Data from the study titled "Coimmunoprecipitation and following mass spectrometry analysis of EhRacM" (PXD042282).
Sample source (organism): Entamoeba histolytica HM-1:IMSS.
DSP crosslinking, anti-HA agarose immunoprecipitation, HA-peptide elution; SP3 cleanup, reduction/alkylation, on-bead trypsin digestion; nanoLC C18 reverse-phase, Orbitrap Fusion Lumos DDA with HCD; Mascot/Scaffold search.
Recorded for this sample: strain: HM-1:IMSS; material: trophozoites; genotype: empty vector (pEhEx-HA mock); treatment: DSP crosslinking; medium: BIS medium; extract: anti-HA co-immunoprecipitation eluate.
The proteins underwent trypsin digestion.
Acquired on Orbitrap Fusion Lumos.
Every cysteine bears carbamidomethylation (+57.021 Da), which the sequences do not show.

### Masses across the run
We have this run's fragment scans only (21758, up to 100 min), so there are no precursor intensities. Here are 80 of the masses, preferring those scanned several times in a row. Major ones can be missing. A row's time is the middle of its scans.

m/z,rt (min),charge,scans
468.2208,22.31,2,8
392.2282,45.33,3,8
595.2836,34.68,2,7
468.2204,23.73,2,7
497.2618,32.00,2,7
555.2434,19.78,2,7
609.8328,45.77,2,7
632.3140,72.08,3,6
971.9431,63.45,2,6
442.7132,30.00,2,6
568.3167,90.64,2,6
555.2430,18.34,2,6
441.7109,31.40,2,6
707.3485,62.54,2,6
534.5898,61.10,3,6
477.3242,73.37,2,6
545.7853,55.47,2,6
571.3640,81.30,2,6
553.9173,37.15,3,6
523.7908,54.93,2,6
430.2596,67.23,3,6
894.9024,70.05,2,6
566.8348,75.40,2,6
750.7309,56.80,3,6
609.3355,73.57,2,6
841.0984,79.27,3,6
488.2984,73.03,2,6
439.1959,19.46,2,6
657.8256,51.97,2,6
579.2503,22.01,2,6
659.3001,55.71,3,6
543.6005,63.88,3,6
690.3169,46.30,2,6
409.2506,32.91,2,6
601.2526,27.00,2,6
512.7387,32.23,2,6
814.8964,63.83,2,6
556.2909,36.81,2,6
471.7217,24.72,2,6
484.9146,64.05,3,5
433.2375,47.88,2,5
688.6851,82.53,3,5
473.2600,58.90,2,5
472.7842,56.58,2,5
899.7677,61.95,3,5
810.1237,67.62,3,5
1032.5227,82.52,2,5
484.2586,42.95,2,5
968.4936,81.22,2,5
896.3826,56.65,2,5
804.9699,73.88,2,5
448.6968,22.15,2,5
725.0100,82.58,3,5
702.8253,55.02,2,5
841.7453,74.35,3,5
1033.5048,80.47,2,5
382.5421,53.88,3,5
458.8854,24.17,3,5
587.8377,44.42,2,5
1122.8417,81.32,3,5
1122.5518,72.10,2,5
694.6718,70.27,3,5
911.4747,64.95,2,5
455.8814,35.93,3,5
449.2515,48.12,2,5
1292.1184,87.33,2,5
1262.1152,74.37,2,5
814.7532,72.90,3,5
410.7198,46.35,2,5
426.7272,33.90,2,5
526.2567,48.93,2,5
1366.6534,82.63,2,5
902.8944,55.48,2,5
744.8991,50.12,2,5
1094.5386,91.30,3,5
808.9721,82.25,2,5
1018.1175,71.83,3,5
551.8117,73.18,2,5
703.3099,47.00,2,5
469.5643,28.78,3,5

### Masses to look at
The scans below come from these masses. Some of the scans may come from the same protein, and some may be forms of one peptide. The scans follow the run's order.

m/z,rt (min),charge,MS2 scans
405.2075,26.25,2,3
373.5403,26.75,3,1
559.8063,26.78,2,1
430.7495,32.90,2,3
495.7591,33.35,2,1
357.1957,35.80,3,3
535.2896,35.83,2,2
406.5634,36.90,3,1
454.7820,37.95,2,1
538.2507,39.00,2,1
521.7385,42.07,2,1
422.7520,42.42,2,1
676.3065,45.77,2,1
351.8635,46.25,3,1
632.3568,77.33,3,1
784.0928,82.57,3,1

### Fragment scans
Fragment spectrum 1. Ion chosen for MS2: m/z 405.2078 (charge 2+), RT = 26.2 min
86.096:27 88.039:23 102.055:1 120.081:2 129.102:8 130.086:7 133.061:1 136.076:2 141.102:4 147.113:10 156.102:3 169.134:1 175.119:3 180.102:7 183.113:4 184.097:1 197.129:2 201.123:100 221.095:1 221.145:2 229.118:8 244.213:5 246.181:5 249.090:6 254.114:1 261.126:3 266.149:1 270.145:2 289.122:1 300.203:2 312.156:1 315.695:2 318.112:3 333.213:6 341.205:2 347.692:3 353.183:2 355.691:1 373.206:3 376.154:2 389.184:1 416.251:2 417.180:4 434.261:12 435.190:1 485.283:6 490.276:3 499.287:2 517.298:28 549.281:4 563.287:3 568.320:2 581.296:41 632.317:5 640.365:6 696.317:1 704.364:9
Peaks accounted for: 147.113 -> y1 +K; 246.181 -> y2 +V; 333.213 -> y3 +S; 434.261 -> y4 +T; 581.296 -> y5 +M[+15.9949]; 347.692 -> y6 2+ +I; 229.118 -> b2 +DI; 376.154 -> b3 +M[+15.9949]; 129.102 -> y1-H2O; 130.086 -> y1-NH3; 416.251 -> y4-H2O; 517.298 -> y5-CH4SO; 563.287 -> y5-H2O; 315.695 -> y6-CH4SO 2+; 312.156 -> b3-CH4SO; 88.039 -> a1; 201.123 -> a2; 373.206 -> p-CH4SO 2+; 221.095 -> internal-M[+15.9949]T-CO; 249.090 -> internal-M[+15.9949]T; 261.126 -> internal-IM[+15.9949]; 435.190 -> internal-M[+15.9949]TSV; 86.096 -> imm(L/I)
Shortlist:
#1 DIM[+15.9949]TSVK: 99%
Source protein: Acetyl-CoA synthetase, putative (EHI_178960, C4LUV9)

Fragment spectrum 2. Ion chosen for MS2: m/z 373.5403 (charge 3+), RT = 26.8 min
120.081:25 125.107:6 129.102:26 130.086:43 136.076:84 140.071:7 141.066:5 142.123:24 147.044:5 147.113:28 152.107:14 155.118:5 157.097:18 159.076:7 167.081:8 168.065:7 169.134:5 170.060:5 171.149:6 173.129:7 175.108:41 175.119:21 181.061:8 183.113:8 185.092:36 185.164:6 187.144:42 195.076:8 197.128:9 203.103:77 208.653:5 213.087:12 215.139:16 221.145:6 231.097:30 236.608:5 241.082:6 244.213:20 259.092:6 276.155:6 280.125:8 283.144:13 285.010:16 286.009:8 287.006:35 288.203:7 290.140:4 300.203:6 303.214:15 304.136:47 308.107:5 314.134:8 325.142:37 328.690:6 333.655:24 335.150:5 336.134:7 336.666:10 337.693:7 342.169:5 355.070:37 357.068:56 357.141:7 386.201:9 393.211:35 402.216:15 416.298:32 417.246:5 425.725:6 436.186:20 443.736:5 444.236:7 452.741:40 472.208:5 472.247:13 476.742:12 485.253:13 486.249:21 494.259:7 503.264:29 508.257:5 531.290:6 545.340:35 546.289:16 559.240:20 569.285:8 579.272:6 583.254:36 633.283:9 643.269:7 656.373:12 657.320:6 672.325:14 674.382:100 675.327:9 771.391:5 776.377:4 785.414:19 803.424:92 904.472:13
Peaks accounted for: 147.113 -> y1 +K; 303.214 -> y2 +R; 416.298 -> y3 +I; 208.653 -> y3 2+; 545.340 -> y4 +E; 674.382 -> y5 +E; 337.693 -> y5 2+; 803.424 -> y6 +E; 402.216 -> y6 2+; 904.472 -> y7 +T; 452.741 -> y7 2+; 503.264 -> y8 2+ +T; 215.139 -> b2 +LT; 129.102 -> y1-H2O; 130.086 -> y1-NH3; 656.373 -> y5-H2O; 328.690 -> y5-H2O 2+; 785.414 -> y6-H2O; 393.211 -> y6-H2O 2+; 443.736 -> y7-H2O 2+; 494.259 -> y8-H2O 2+; 197.128 -> b2-H2O; 187.144 -> a2
Shortlist:
#1 LTTEEEIRK: 99%
Source protein: Acetyl-CoA synthetase, putative (EHI_178960, C4LUV9)

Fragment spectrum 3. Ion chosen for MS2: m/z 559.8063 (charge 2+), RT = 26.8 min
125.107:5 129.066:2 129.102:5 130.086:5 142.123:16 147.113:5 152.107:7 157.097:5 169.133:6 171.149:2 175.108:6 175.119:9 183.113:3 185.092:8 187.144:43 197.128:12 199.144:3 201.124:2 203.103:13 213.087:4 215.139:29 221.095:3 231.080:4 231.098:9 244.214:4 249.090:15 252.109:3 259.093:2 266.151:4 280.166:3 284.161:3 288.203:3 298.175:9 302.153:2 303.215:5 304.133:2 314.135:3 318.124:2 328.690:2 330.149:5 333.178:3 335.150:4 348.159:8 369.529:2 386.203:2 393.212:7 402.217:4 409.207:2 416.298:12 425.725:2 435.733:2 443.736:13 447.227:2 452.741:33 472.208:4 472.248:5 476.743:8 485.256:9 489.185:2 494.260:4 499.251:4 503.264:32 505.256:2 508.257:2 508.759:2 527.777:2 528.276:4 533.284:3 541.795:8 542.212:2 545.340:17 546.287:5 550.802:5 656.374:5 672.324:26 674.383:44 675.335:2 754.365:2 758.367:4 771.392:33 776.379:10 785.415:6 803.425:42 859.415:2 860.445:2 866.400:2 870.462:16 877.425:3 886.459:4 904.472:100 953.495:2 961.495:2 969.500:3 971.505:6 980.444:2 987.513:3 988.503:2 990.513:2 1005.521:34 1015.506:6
The same neutral mass as scan 2, at another charge and at about the same time. The peaks in common include scan 2's y3, y4, y5, y6, y6 2+, y7, y7 2+ and y8 2+.
Peaks accounted for: 147.113 -> y1 +K; 303.215 -> y2 +R; 416.298 -> y3 +I; 545.340 -> y4 +E; 674.383 -> y5 +E; 803.425 -> y6 +E; 402.217 -> y6 2+; 904.472 -> y7 +T; 452.741 -> y7 2+; 1005.521 -> y8 +T; 503.264 -> y8 2+; 215.139 -> b2 +LT; 129.102 -> y1-H2O; 130.086 -> y1-NH3; 656.374 -> y5-H2O; 328.690 -> y5-H2O 2+; 785.415 -> y6-H2O; 393.212 -> y6-H2O 2+; 886.459 -> y7-H2O; 443.736 -> y7-H2O 2+; 987.513 -> y8-H2O; 988.503 -> y8-NH3; 494.260 -> y8-H2O 2+; 197.128 -> b2-H2O; 298.175 -> b3-H2O; 187.144 -> a2; 550.802 -> p-H2O 2+; 175.108 -> internal-TT-CO; 185.092 -> internal-TT-H2O; 203.103 -> internal-TT; 213.087 -> internal-TE-H2O; 231.098 -> internal-TE; 259.093 -> internal-EE; 489.185 -> internal-TEEE; 528.276 -> internal-EEIR
Shortlist:
#1 LTTEEEIRK: 99%
Source protein: Acetyl-CoA synthetase, putative (EHI_178960, C4LUV9)
Apparently also in the isolation window: M[+15.9949]TVVLSHCR (2+, m/z 559.78): 175.119 -> y1; 249.090 -> b2; 335.150 -> y2; 348.159 -> b3; 447.227 -> b4; 472.208 -> y3; 672.324 -> y5; 771.392 -> y6; 870.462 -> y7; 971.505 -> y8

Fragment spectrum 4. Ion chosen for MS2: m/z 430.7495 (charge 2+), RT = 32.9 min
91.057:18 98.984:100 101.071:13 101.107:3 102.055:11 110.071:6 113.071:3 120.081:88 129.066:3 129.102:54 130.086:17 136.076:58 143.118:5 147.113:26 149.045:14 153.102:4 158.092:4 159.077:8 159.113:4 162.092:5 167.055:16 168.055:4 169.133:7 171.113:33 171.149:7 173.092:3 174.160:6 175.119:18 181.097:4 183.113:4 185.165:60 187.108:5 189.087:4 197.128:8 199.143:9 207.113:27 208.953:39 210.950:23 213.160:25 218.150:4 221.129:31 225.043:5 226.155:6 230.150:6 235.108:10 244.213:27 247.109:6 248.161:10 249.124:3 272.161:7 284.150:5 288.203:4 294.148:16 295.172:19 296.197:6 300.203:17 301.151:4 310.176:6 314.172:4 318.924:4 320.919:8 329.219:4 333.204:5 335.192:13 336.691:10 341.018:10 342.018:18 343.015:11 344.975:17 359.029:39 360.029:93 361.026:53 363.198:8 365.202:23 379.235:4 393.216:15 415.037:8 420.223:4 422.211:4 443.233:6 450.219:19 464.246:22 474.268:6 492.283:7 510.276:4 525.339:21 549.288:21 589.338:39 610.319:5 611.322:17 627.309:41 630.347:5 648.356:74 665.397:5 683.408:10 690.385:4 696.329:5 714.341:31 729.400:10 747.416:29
Peaks accounted for: 147.113 -> y1 +K; 294.148 -> y2 +M[+15.9949]; 393.216 -> y3 +V; 492.283 -> y4 +V; 589.338 -> y5 +P; 295.172 -> y5 2+; 690.385 -> y6 +T; 171.113 -> b2 +IG; 272.161 -> b3 +T; 129.102 -> y1-H2O; 130.086 -> y1-NH3; 230.150 -> y2-CH4SO; 329.219 -> y3-CH4SO; 525.339 -> y5-CH4SO; 336.691 -> y6-H2O 2+; 683.408 -> y7-CH4SO; 729.400 -> y7-H2O; 365.202 -> y7-H2O 2+; 153.102 -> b2-H2O; 143.118 -> a2; 101.107 -> imm(K)
Shortlist:
#1 IGTPVVM[+15.9949]K: 99%
Source protein: Acetyl-CoA synthetase, putative (EHI_178960, C4LUV9)

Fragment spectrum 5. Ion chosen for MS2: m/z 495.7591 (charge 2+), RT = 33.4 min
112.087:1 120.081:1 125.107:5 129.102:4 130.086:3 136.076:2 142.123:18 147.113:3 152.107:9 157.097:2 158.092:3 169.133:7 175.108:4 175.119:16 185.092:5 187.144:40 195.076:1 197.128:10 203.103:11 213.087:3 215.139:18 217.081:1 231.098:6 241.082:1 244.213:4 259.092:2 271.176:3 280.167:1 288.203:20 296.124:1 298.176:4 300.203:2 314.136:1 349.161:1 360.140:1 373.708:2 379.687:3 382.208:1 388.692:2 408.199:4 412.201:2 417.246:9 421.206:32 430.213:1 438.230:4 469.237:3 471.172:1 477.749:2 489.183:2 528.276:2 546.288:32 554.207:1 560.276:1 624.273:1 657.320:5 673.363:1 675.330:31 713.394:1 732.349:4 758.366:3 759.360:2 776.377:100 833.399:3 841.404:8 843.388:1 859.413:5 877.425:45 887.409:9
Compared with scan 3, the neutral mass is about 128.09 Da lighter. Recurring here: scan 3's b2. Shifted by that mass: that scan's y2 to 175.119 (y1 here), y3 to 288.203 (y2 here), y4 to 417.246 (y3 here), y5 to 546.288 (y4 here), y6 to 675.330 (y5 here).
Peaks accounted for: 175.119 -> y1 +R; 288.203 -> y2 +I; 417.246 -> y3 +E; 546.288 -> y4 +E; 675.330 -> y5 +E; 776.377 -> y6 +T; 388.692 -> y6 2+; 877.425 -> y7 +T; 215.139 -> b2 +LT; 158.092 -> y1-NH3; 271.176 -> y2-NH3; 528.276 -> y4-H2O; 657.320 -> y5-H2O; 758.366 -> y6-H2O; 379.687 -> y6-H2O 2+; 859.413 -> y7-H2O; 430.213 -> y7-H2O 2+; 197.128 -> b2-H2O; 298.176 -> b3-H2O; 187.144 -> a2; 175.108 -> internal-TT-CO; 185.092 -> internal-TT-H2O; 203.103 -> internal-TT; 213.087 -> internal-TE-H2O; 231.098 -> internal-TE; 241.082 -> internal-EE-H2O; 259.092 -> internal-EE; 360.140 -> internal-TEE; 489.183 -> internal-TEEE; 112.087 -> imm(R-NH3)
Shortlist:
#1 LTTEEEIR: 99%
Source protein: Acetyl-CoA synthetase, putative (EHI_178960, C4LUV9)

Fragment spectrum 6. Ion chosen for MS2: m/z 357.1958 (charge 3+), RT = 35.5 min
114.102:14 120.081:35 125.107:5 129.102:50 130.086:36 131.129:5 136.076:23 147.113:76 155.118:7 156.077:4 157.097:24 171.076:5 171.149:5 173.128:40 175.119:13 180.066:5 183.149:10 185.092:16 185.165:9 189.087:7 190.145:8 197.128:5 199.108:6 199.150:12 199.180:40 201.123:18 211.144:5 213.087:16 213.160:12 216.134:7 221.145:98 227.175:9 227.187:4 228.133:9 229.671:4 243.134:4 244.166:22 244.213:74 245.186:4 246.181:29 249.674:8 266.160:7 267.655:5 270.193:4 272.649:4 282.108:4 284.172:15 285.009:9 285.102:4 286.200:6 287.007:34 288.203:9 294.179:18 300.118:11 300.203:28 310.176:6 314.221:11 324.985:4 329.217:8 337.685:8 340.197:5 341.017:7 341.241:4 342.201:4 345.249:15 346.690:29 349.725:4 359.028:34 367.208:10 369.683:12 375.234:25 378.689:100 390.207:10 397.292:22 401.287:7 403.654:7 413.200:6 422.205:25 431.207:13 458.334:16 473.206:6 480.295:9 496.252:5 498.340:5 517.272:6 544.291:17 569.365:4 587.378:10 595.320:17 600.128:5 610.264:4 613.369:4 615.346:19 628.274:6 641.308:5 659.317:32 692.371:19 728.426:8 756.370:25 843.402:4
Peaks accounted for: 147.113 -> y1 +K; 284.172 -> y2 +H; 431.207 -> y3 +M[+15.9949]; 544.291 -> y4 +I; 272.649 -> y4 2+; 659.317 -> y5 +D; 756.370 -> y6 +P; 378.689 -> y6 2+; 843.402 -> y7 +S; 422.205 -> y7 2+; 227.175 -> b2 +IL; 129.102 -> y1-H2O; 130.086 -> y1-NH3; 266.160 -> y2-H2O; 367.208 -> y3-CH4SO; 480.295 -> y4-CH4SO; 595.320 -> y5-CH4SO; 641.308 -> y5-H2O; 692.371 -> y6-CH4SO; 346.690 -> y6-CH4SO 2+; 369.683 -> y6-H2O 2+; 390.207 -> y7-CH4SO 2+; 413.200 -> y7-H2O 2+; 199.180 -> a2; 282.108 -> internal-SPD-H2O; 300.118 -> internal-SPD; 473.206 -> internal-PDIM[+15.9949]; 610.264 -> internal-PDIM[+15.9949]H
Shortlist:
#1 ILSPDIM[+15.9949]HK: 99%
Source protein: Acetyl-CoA synthetase, putative (EHI_178960, C4LUV9)

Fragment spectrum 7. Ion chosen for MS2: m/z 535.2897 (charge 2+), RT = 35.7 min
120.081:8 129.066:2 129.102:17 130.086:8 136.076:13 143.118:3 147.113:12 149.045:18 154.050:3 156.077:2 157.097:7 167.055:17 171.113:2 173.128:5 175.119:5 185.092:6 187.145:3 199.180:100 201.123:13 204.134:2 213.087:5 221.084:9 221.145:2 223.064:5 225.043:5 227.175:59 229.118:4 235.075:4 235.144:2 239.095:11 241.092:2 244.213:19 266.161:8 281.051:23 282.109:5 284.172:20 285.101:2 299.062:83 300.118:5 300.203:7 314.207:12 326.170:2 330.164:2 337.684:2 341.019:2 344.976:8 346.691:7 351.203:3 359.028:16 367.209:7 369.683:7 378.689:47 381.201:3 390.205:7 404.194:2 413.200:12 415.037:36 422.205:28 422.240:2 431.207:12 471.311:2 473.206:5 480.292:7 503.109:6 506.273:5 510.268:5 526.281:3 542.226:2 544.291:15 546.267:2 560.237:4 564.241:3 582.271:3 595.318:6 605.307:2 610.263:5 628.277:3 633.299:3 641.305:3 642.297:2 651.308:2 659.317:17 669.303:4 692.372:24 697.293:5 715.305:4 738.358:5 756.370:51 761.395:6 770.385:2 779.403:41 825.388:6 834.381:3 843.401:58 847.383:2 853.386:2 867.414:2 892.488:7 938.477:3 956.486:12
Same neutral mass as scan 6, in a different charge state and at about the same time. Shared peaks include scan 6's y2, y3, y4, y5, y6, y6 2+, y7 and y7 2+.
Peaks accounted for: 147.113 -> y1 +K; 284.172 -> y2 +H; 431.207 -> y3 +M[+15.9949]; 544.291 -> y4 +I; 659.317 -> y5 +D; 330.164 -> y5 2+; 756.370 -> y6 +P; 378.689 -> y6 2+; 843.401 -> y7 +S; 422.205 -> y7 2+; 956.486 -> y8 +L; 227.175 -> b2 +IL; 314.207 -> b3 +S; 526.281 -> b5 +PD; 129.102 -> y1-H2O; 130.086 -> y1-NH3; 266.161 -> y2-H2O; 367.209 -> y3-CH4SO; 480.292 -> y4-CH4SO; 595.318 -> y5-CH4SO; 641.305 -> y5-H2O; 642.297 -> y5-NH3; 692.372 -> y6-CH4SO; 738.358 -> y6-H2O; 346.691 -> y6-CH4SO 2+; 369.683 -> y6-H2O 2+; 779.403 -> y7-CH4SO; 825.388 -> y7-H2O; 390.205 -> y7-CH4SO 2+; 413.200 -> y7-H2O 2+; 892.488 -> y8-CH4SO; 938.477 -> y8-H2O; 199.180 -> a2; 157.097 -> internal-SP-CO; 173.128 -> internal-LS-CO; 185.092 -> internal-SP; 201.123 -> internal-LS; 213.087 -> internal-PD; 229.118 -> internal-DI; 282.109 -> internal-SPD-H2O; 285.101 -> internal-M[+15.9949]H; 300.118 -> internal-SPD; 326.170 -> internal-PDI; 473.206 -> internal-PDIM[+15.9949]; 610.263 -> internal-PDIM[+15.9949]H
Shortlist:
#1 ILSPDIM[+15.9949]HK: 99%
Source protein: Acetyl-CoA synthetase, putative (EHI_178960, C4LUV9)

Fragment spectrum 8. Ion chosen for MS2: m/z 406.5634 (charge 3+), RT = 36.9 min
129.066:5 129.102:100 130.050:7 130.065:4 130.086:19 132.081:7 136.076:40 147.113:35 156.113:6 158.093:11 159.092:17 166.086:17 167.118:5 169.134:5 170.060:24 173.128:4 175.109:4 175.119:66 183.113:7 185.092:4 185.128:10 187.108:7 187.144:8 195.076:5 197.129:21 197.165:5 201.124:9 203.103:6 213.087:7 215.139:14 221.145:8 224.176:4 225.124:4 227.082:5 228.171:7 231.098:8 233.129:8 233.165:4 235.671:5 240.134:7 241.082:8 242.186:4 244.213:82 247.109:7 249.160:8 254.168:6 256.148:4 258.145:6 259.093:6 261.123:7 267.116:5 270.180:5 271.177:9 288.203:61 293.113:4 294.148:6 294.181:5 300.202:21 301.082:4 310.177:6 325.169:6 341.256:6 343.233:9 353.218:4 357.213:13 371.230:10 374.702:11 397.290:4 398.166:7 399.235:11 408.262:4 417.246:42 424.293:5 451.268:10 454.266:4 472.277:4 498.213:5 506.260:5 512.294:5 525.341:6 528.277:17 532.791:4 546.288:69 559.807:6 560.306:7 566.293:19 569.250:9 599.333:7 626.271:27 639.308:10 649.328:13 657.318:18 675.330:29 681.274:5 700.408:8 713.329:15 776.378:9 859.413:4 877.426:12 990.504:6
Against scan 5, the neutral mass is about 227.16 Da heavier. The peaks in common include scan 5's y1, y2, y3, y4, y5, y6 and y7.
Peaks accounted for: 175.119 -> y1 +R; 288.203 -> y2 +I; 417.246 -> y3 +E; 546.288 -> y4 +E; 675.330 -> y5 +E; 776.378 -> y6 +T; 877.426 -> y7 +T; 990.504 -> y8 +L; 559.807 -> y9 2+ +K; 228.171 -> b2 +VK; 341.256 -> b3 +L; 158.093 -> y1-NH3; 271.177 -> y2-NH3; 399.235 -> y3-H2O; 528.277 -> y4-H2O; 657.318 -> y5-H2O; 859.413 -> y7-H2O; 424.293 -> b4-H2O; 525.341 -> b5-H2O; 343.233 -> internal-KLT; 560.306 -> y9 2+ iso1
Shortlist:
#1 VKLTTEEEIR: 99%
Source protein: Acetyl-CoA synthetase, putative (EHI_178960, C4LUV9)

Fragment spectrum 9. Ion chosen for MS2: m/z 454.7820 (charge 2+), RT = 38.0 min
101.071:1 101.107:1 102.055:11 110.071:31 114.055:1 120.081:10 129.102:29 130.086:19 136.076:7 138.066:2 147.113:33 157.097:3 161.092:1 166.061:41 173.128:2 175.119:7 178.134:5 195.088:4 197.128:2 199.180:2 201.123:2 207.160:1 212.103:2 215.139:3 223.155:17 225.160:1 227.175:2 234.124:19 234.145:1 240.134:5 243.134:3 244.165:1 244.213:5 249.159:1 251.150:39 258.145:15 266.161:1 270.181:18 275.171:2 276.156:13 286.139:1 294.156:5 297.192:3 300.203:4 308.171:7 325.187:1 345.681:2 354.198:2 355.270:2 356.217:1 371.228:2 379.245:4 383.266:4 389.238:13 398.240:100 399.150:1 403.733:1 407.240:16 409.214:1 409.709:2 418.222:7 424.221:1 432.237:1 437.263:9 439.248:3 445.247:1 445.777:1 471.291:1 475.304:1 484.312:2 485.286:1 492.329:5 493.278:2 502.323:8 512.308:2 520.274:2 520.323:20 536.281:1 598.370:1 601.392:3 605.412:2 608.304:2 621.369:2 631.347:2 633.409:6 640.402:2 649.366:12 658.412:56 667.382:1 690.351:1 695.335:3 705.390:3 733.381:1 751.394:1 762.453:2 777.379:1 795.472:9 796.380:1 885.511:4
Peaks accounted for: 147.113 -> y1 +K; 276.156 -> y2 +E; 389.238 -> y3 +L; 502.323 -> y4 +L; 601.392 -> y5 +V; 658.412 -> y6 +G; 795.472 -> y7 +H; 398.240 -> y7 2+; 251.150 -> b2 +IH; 308.171 -> b3 +G; 407.240 -> b4 +V; 520.323 -> b5 +L; 633.409 -> b6 +L; 762.453 -> b7 +E; 129.102 -> y1-H2O; 130.086 -> y1-NH3; 258.145 -> y2-H2O; 371.228 -> y3-H2O; 484.312 -> y4-H2O; 640.402 -> y6-H2O; 223.155 -> a2; 379.245 -> a4; 492.329 -> a5; 605.412 -> a6; 445.777 -> p-H2O 2+; 157.097 -> internal-GV; 195.088 -> internal-HG; 199.180 -> internal-LL-CO; 215.139 -> internal-LE-CO; 227.175 -> internal-LL; 243.134 -> internal-LE; 270.181 -> internal-GVL; 294.156 -> internal-HGV; 356.217 -> internal-LLE; 383.266 -> internal-GVLL; 101.107 -> imm(K); 102.055 -> imm(E); 110.071 -> imm(H)
Shortlist:
#1 IHGVLLEK: 99%
Source protein: Acetyl-CoA synthetase, putative (EHI_178960, C4LUV9)

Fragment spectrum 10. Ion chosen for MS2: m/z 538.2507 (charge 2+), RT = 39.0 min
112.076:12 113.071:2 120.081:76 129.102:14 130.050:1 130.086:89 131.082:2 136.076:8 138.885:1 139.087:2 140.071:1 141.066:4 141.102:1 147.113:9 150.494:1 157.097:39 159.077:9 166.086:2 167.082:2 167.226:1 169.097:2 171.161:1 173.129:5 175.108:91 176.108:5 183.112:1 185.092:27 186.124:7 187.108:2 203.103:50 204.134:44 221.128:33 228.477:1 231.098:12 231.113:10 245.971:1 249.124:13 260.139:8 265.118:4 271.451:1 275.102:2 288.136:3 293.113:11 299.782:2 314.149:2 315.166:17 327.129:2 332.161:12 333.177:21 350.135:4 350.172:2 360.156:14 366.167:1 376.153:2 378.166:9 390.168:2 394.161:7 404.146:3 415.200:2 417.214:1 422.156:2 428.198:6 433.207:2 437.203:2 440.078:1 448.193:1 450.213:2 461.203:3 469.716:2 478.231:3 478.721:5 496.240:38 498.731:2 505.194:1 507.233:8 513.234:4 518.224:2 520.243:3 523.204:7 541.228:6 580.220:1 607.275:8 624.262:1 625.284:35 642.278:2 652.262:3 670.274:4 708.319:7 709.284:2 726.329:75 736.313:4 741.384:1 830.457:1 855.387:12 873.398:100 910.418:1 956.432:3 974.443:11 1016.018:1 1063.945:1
Peaks accounted for: 147.113 -> y1 +K; 204.134 -> y2 +G; 333.177 -> y3 +E; 496.240 -> y4 +Y; 625.284 -> y5 +E; 726.329 -> y6 +T; 873.398 -> y7 +F; 437.203 -> y7 2+; 974.443 -> y8 +T; 203.103 -> b2 +TT; 350.172 -> b3 +F; 129.102 -> y1-H2O; 130.086 -> y1-NH3; 186.124 -> y2-H2O; 187.108 -> y2-NH3; 315.166 -> y3-H2O; 478.231 -> y4-H2O; 607.275 -> y5-H2O; 708.319 -> y6-H2O; 855.387 -> y7-H2O; 428.198 -> y7-H2O 2+; 956.432 -> y8-H2O; 478.721 -> y8-H2O 2+; 185.092 -> b2-H2O; 332.161 -> b3-H2O; 433.207 -> b4-H2O; 175.108 -> a2; 221.128 -> internal-TF-CO; 231.098 -> internal-TE; 231.113 -> internal-TF-H2O; 249.124 -> internal-TF; 265.118 -> internal-EY-CO; 275.102 -> internal-EY-H2O; 293.113 -> internal-EY; 350.135 -> internal-YEG; 360.156 -> internal-FTE-H2O; 376.153 -> internal-TEY-H2O; 378.166 -> internal-FTE; 394.161 -> internal-TEY; 404.146 -> internal-EYE-H2O; 422.156 -> internal-EYE; 523.204 -> internal-TEYE; 541.228 -> internal-FTEY; 120.081 -> imm(F); 136.076 -> imm(Y)
Shortlist:
#1 TTFTEYEGK: 99%
Source protein: Acetyl-CoA synthetase, putative (EHI_178960, C4LUV9)

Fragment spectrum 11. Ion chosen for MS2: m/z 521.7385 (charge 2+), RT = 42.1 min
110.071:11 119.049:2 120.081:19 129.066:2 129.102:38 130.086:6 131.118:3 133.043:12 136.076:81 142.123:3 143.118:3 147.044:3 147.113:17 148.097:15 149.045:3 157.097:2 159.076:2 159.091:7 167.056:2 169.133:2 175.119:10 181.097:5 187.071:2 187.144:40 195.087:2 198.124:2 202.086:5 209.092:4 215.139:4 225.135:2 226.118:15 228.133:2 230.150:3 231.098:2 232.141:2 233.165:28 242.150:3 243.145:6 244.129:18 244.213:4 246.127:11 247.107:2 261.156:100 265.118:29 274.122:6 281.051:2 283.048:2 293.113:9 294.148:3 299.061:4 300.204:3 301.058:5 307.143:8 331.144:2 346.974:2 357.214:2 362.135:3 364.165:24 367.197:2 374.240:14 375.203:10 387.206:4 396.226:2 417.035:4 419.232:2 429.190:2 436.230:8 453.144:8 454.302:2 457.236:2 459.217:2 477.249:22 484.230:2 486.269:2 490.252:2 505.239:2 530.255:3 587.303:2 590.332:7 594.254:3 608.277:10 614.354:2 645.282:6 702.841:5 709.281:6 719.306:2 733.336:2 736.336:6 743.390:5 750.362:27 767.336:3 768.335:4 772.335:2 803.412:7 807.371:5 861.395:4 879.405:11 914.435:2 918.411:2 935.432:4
Peaks accounted for: 147.113 -> y1 +K; 307.143 -> y2 +C; 364.165 -> y3 +G; 477.249 -> y4 +I; 590.332 -> y5 +I; 750.362 -> y6 +C; 879.405 -> y7 +E; 293.113 -> b2 +YE; 453.144 -> b3 +C; 736.336 -> b6 +IIG; 129.102 -> y1-H2O; 130.086 -> y1-NH3; 733.336 -> y6-NH3; 861.395 -> y7-H2O; 265.118 -> a2; 331.144 -> internal-IGC; 387.206 -> internal-CII; 133.043 -> imm(C(cam)); 136.076 -> imm(Y)
Shortlist:
#1 YECIIGCK: 99%
Source protein: Acetyl-CoA synthetase, putative (EHI_178960, C4LUV9)
Apparently also in the isolation window: GVKLDTELDANDM[+15.9949]K (3+, m/z 522.26): 157.097 -> b2; 294.148 -> y2; 594.254 -> y5; 614.354 -> b6; 709.281 -> y6; 743.390 -> b7

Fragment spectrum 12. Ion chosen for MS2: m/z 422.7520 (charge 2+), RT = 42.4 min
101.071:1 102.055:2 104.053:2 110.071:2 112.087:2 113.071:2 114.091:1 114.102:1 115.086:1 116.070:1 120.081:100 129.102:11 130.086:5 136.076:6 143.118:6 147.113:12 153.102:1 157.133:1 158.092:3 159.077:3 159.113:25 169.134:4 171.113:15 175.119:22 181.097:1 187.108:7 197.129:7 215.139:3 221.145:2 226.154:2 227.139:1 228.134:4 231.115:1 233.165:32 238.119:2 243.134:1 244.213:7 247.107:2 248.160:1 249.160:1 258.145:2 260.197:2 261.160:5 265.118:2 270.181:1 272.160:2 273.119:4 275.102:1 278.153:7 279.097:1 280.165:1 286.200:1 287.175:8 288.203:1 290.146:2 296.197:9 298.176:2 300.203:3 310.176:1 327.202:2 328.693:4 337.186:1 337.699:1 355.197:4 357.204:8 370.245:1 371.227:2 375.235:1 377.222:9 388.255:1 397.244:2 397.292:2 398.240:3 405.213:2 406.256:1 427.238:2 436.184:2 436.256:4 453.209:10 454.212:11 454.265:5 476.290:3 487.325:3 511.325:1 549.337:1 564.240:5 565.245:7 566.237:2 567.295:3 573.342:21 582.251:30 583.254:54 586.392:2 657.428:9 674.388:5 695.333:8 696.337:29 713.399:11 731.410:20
Relative to scan 4, this peptide measures about 16.00 Da lighter. Recurring here: that scan's b2, b3 and y1. Moved by the same mass, divided by the ion's charge: scan 4's y2 to 278.153, y3 to 377.222, y4 to 476.290, y5 to 573.342, y5 2+ to 287.175.
Peaks accounted for: 147.113 -> y1 +K; 278.153 -> y2 +M; 377.222 -> y3 +V; 476.290 -> y4 +V; 573.342 -> y5 +P; 287.175 -> y5 2+; 674.388 -> y6 +T; 337.699 -> y6 2+; 731.410 -> y7 +G; 171.113 -> b2 +IG; 272.160 -> b3 +T; 129.102 -> y1-H2O; 130.086 -> y1-NH3; 328.693 -> y6-H2O 2+; 713.399 -> y7-H2O; 357.204 -> y7-H2O 2+; 153.102 -> b2-H2O; 549.337 -> b6-H2O; 143.118 -> a2; 280.165 -> internal-TPV-H2O; 296.197 -> internal-PVV; 298.176 -> internal-TPV; 355.197 -> internal-GTPV; 397.244 -> internal-TPVV; 427.238 -> internal-PVVM; 104.053 -> imm(M)
Shortlist:
#1 IGTPVVMK: 99%
Source protein: Acetyl-CoA synthetase, putative (EHI_178960, C4LUV9)

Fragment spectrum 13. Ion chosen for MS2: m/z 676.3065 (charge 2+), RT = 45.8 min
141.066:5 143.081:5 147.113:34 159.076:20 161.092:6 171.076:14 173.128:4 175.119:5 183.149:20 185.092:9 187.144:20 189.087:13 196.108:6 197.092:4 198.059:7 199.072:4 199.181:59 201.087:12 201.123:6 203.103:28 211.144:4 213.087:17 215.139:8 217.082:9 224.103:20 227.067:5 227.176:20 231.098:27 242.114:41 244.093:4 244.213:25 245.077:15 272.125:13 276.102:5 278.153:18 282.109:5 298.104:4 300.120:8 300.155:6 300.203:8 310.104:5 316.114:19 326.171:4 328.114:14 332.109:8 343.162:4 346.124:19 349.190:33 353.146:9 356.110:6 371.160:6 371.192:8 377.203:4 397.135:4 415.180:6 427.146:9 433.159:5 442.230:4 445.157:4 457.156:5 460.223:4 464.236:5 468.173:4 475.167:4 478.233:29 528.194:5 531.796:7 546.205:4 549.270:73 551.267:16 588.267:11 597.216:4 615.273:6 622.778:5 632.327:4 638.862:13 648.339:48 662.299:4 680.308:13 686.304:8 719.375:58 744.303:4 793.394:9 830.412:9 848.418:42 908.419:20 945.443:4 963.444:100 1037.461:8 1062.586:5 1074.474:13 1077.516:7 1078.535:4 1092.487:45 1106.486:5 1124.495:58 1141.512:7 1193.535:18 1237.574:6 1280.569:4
Peaks accounted for: 147.113 -> y1 +K; 278.153 -> y2 +M; 349.190 -> y3 +A; 478.233 -> y4 +E; 549.270 -> y5 +A; 648.339 -> y6 +V; 719.375 -> y7 +A; 848.418 -> y8 +E; 963.444 -> y9 +D; 1092.487 -> y10 +E; 1193.535 -> y11 +T; 1280.569 -> y12 +S; 159.076 -> b2 +AS; 460.223 -> y4-H2O; 830.412 -> y8-H2O; 945.443 -> y9-H2O; 588.267 -> y11-H2O 2+; 141.066 -> b2-H2O; 242.114 -> b3-H2O; 371.160 -> b4-H2O; 161.092 -> internal-ST-CO; 171.076 -> internal-ST-H2O; 189.087 -> internal-ST; 201.087 -> internal-EA; 203.103 -> internal-TE-CO; 213.087 -> internal-TE-H2O; 217.082 -> internal-ED-CO; 227.067 -> internal-ED-H2O; 231.098 -> internal-TE; 245.077 -> internal-ED; 272.125 -> internal-AEA; 298.104 -> internal-DEA-H2O; 300.155 -> internal-EAV; 316.114 -> internal-DEA; 328.114 -> internal-TED-H2O; 346.124 -> internal-TED; 371.192 -> internal-EAVA; 415.180 -> internal-DEAV; 433.159 -> internal-STED; 445.157 -> internal-EDEA; 475.167 -> internal-TEDE
Shortlist:
#1 ASTEDEAVAEAMK: 99%
Source protein: Acetyl-CoA synthetase, putative (EHI_178960, C4LUV9)

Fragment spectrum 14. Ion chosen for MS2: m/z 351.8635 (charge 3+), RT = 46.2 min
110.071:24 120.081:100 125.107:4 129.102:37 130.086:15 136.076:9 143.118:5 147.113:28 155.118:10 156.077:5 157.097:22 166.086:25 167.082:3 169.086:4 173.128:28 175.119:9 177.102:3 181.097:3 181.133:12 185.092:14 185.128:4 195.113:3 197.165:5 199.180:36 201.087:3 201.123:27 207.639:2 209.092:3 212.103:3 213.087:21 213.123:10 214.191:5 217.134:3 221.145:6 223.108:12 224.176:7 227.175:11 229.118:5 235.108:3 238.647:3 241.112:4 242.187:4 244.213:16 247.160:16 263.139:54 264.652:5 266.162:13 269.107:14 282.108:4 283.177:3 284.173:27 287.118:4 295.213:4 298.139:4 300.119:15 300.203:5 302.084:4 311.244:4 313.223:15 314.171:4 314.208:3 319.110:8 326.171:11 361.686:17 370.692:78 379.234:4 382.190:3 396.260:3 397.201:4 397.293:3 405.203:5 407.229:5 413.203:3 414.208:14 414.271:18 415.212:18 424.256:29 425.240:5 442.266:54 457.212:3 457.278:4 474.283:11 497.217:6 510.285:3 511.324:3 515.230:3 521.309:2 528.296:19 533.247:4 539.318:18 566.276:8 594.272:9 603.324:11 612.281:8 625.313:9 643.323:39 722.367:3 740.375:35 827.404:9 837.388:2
Relative to scan 7, the neutral mass is about 16.00 Da lighter. The peaks in common include that scan's b2, b3, y1 and y2. Shifted by that mass, divided by the ion's charge: scan 7's y3 to 415.212, y4 to 528.296, y5 to 643.323, y6 to 740.375, y6 2+ to 370.692.
Peaks accounted for: 147.113 -> y1 +K; 284.173 -> y2 +H; 415.212 -> y3 +M; 528.296 -> y4 +I; 264.652 -> y4 2+; 643.323 -> y5 +D; 740.375 -> y6 +P; 370.692 -> y6 2+; 827.404 -> y7 +S; 414.208 -> y7 2+; 314.171 -> y8 3+ +L; 227.175 -> b2 +IL; 314.208 -> b3 +S; 129.102 -> y1-H2O; 130.086 -> y1-NH3; 266.162 -> y2-H2O; 397.201 -> y3-H2O; 510.285 -> y4-H2O; 625.313 -> y5-H2O; 722.367 -> y6-H2O; 361.686 -> y6-H2O 2+; 405.203 -> y7-H2O 2+; 199.180 -> a2; 282.108 -> internal-SPD-H2O; 300.119 -> internal-SPD; 326.171 -> internal-PDI; 382.190 -> internal-IMH; 413.203 -> internal-LSPD; 457.212 -> internal-PDIM; 497.217 -> internal-DIMH; 594.272 -> internal-PDIMH; 110.071 -> imm(H)
Shortlist:
#1 ILSPDIMHK: 99%
Source protein: Acetyl-CoA synthetase, putative (EHI_178960, C4LUV9)

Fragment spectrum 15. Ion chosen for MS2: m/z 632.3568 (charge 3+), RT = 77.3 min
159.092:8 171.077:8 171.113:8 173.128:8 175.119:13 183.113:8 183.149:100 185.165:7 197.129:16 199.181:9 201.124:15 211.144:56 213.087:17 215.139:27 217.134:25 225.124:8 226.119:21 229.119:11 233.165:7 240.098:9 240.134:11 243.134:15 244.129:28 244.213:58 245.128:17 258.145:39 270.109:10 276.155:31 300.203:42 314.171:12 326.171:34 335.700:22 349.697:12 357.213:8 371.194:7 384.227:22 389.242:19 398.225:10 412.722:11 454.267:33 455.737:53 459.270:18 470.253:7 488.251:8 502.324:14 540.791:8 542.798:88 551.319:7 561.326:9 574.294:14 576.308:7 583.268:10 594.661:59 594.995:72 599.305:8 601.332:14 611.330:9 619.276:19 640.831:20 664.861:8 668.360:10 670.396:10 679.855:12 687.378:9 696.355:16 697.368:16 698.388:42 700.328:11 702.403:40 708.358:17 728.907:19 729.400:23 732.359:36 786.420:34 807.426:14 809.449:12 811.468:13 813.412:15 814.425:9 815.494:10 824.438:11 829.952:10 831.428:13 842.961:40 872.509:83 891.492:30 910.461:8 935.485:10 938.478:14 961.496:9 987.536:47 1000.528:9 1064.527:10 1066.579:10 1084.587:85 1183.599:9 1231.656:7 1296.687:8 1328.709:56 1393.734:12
Peaks accounted for: 276.155 -> y2 +EK; 389.242 -> y3 +I; 502.324 -> y4 +L; 702.403 -> y6 +AE; 815.494 -> y7 +I; 872.509 -> y8 +G; 211.144 -> b2 +LP; 811.468 -> b7; 258.145 -> y2-H2O; 1066.579 -> y10-NH3; 891.492 -> b8-NH3; 183.149 -> a2; 314.171 -> internal-IAE; 326.171 -> internal-PLD; 357.213 -> internal-LDK; 371.194 -> internal-GIAE; 454.267 -> internal-PLDK; 488.251 -> internal-DKPF; 551.319 -> internal-PLDKP; 698.388 -> internal-PLDKPF
Shortlist:
#1 LPLDKPFPNGIAELIEK picked at isotope +1: 85%
#2 anything else: 15%
Source protein: Protein kinase, putative (EHI_103810, C4LVM3)

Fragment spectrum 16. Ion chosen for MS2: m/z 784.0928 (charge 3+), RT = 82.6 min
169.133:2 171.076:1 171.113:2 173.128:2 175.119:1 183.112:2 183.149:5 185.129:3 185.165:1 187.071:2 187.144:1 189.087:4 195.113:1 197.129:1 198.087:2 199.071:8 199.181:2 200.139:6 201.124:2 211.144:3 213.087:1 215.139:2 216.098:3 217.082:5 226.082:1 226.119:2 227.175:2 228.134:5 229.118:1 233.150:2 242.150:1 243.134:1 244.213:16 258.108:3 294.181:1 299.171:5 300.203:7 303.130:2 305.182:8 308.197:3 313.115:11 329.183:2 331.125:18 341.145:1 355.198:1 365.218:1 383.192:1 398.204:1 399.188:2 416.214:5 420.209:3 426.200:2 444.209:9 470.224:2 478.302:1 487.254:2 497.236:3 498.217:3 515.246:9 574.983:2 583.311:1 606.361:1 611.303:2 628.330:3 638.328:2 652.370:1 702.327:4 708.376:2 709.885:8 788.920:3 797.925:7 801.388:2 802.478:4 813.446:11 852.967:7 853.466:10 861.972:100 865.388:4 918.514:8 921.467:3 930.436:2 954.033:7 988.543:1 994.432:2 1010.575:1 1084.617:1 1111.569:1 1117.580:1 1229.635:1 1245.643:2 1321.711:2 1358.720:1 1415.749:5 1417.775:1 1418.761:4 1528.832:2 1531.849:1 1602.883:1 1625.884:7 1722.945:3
Peaks accounted for: 305.182 -> y3 +GTK; 420.209 -> y4 +D; 802.478 -> y7 +RLI; 988.543 -> y9 +AD; 1117.580 -> y10 +E; 1245.643 -> y11 +Q; 1358.720 -> y12 +L; 1415.749 -> y13 +G; 708.376 -> y13 2+; 1528.832 -> y14 +I; 1625.884 -> y15 +P; 813.446 -> y15 2+; 1722.945 -> y16 +P; 861.972 -> y16 2+; 918.514 -> y17 2+ +L; 954.033 -> y18 2+ +A; 1010.575 -> y19 2+ +I; 217.082 -> b2 +DT; 331.125 -> b3 +N; 444.209 -> b4 +I; 515.246 -> b5 +A; 628.330 -> b6 +L; 852.967 -> y16-H2O 2+; 853.466 -> y16-NH3 2+; 199.071 -> b2-H2O; 313.115 -> b3-H2O; 426.200 -> b4-H2O; 497.236 -> b5-H2O; 498.217 -> b5-NH3; 611.303 -> b6-NH3; 189.087 -> a2; 303.130 -> a3; 416.214 -> a4; 487.254 -> a5; 171.113 -> internal-IG; 183.149 -> internal-LP-CO; 185.129 -> internal-IA; 187.071 -> internal-AD; 195.113 -> internal-PP; 198.087 -> internal-TN-H2O; 199.181 -> internal-LI-CO; 200.139 -> internal-NI-CO; 201.124 -> internal-ID-CO; 211.144 -> internal-LP; 216.098 -> internal-TN; 227.175 -> internal-LI; 228.134 -> internal-NI; 229.118 -> internal-ID; 242.150 -> internal-LQ; 258.108 -> internal-QE; 299.171 -> internal-NIA; 308.197 -> internal-LPP; 329.183 -> internal-TNI; 365.218 -> internal-PPIG; 478.302 -> internal-PPIGL; 606.361 -> internal-PPIGLQ
Shortlist:
#1 DTNIALPPIGLQEADRLIDGTK: 99%
Source protein: Acetyl-CoA synthetase, putative (EHI_178960, C4LUV9)

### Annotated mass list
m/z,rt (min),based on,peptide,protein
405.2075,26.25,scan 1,DIM[+15.9949]TSVK,"Acetyl-CoA synthetase, putative (C4LUV9)"
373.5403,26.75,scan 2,LTTEEEIRK,"Acetyl-CoA synthetase, putative (C4LUV9)"
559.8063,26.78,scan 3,LTTEEEIRK,"Acetyl-CoA synthetase, putative (C4LUV9)"
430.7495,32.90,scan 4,IGTPVVM[+15.9949]K,"Acetyl-CoA synthetase, putative (C4LUV9)"
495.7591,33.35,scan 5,LTTEEEIR,"Acetyl-CoA synthetase, putative (C4LUV9)"
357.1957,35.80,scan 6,ILSPDIM[+15.9949]HK,"Acetyl-CoA synthetase, putative (C4LUV9)"
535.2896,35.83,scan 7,ILSPDIM[+15.9949]HK,"Acetyl-CoA synthetase, putative (C4LUV9)"
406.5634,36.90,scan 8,VKLTTEEEIR,"Acetyl-CoA synthetase, putative (C4LUV9)"
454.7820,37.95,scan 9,IHGVLLEK,"Acetyl-CoA synthetase, putative (C4LUV9)"
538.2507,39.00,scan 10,TTFTEYEGK,"Acetyl-CoA synthetase, putative (C4LUV9)"
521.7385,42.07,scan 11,YECIIGCK,"Acetyl-CoA synthetase, putative (C4LUV9)"
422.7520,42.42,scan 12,IGTPVVMK,"Acetyl-CoA synthetase, putative (C4LUV9)"
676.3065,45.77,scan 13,ASTEDEAVAEAMK,"Acetyl-CoA synthetase, putative (C4LUV9)"
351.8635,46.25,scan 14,ILSPDIMHK,"Acetyl-CoA synthetase, putative (C4LUV9)"
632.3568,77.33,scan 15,LPLDKPFPNGIAELIEK picked at isotope +1,"Protein kinase, putative (C4LVM3)"
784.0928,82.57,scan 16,DTNIALPPIGLQEADRLIDGTK,"Acetyl-CoA synthetase, putative (C4LUV9)"

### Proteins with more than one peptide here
- Scans 1, 2, 3, 4, 5, 6, 7, 8, 9, 10, 11, 12, 13, 14 and 16: 11 peptides of Acetyl-CoA synthetase, putative (EHI_178960, C4LUV9). These scans cover residues 481-489, 505-534, 542-552, 556-562, 570-577, 583-590 and 613-634 of its 713 residues.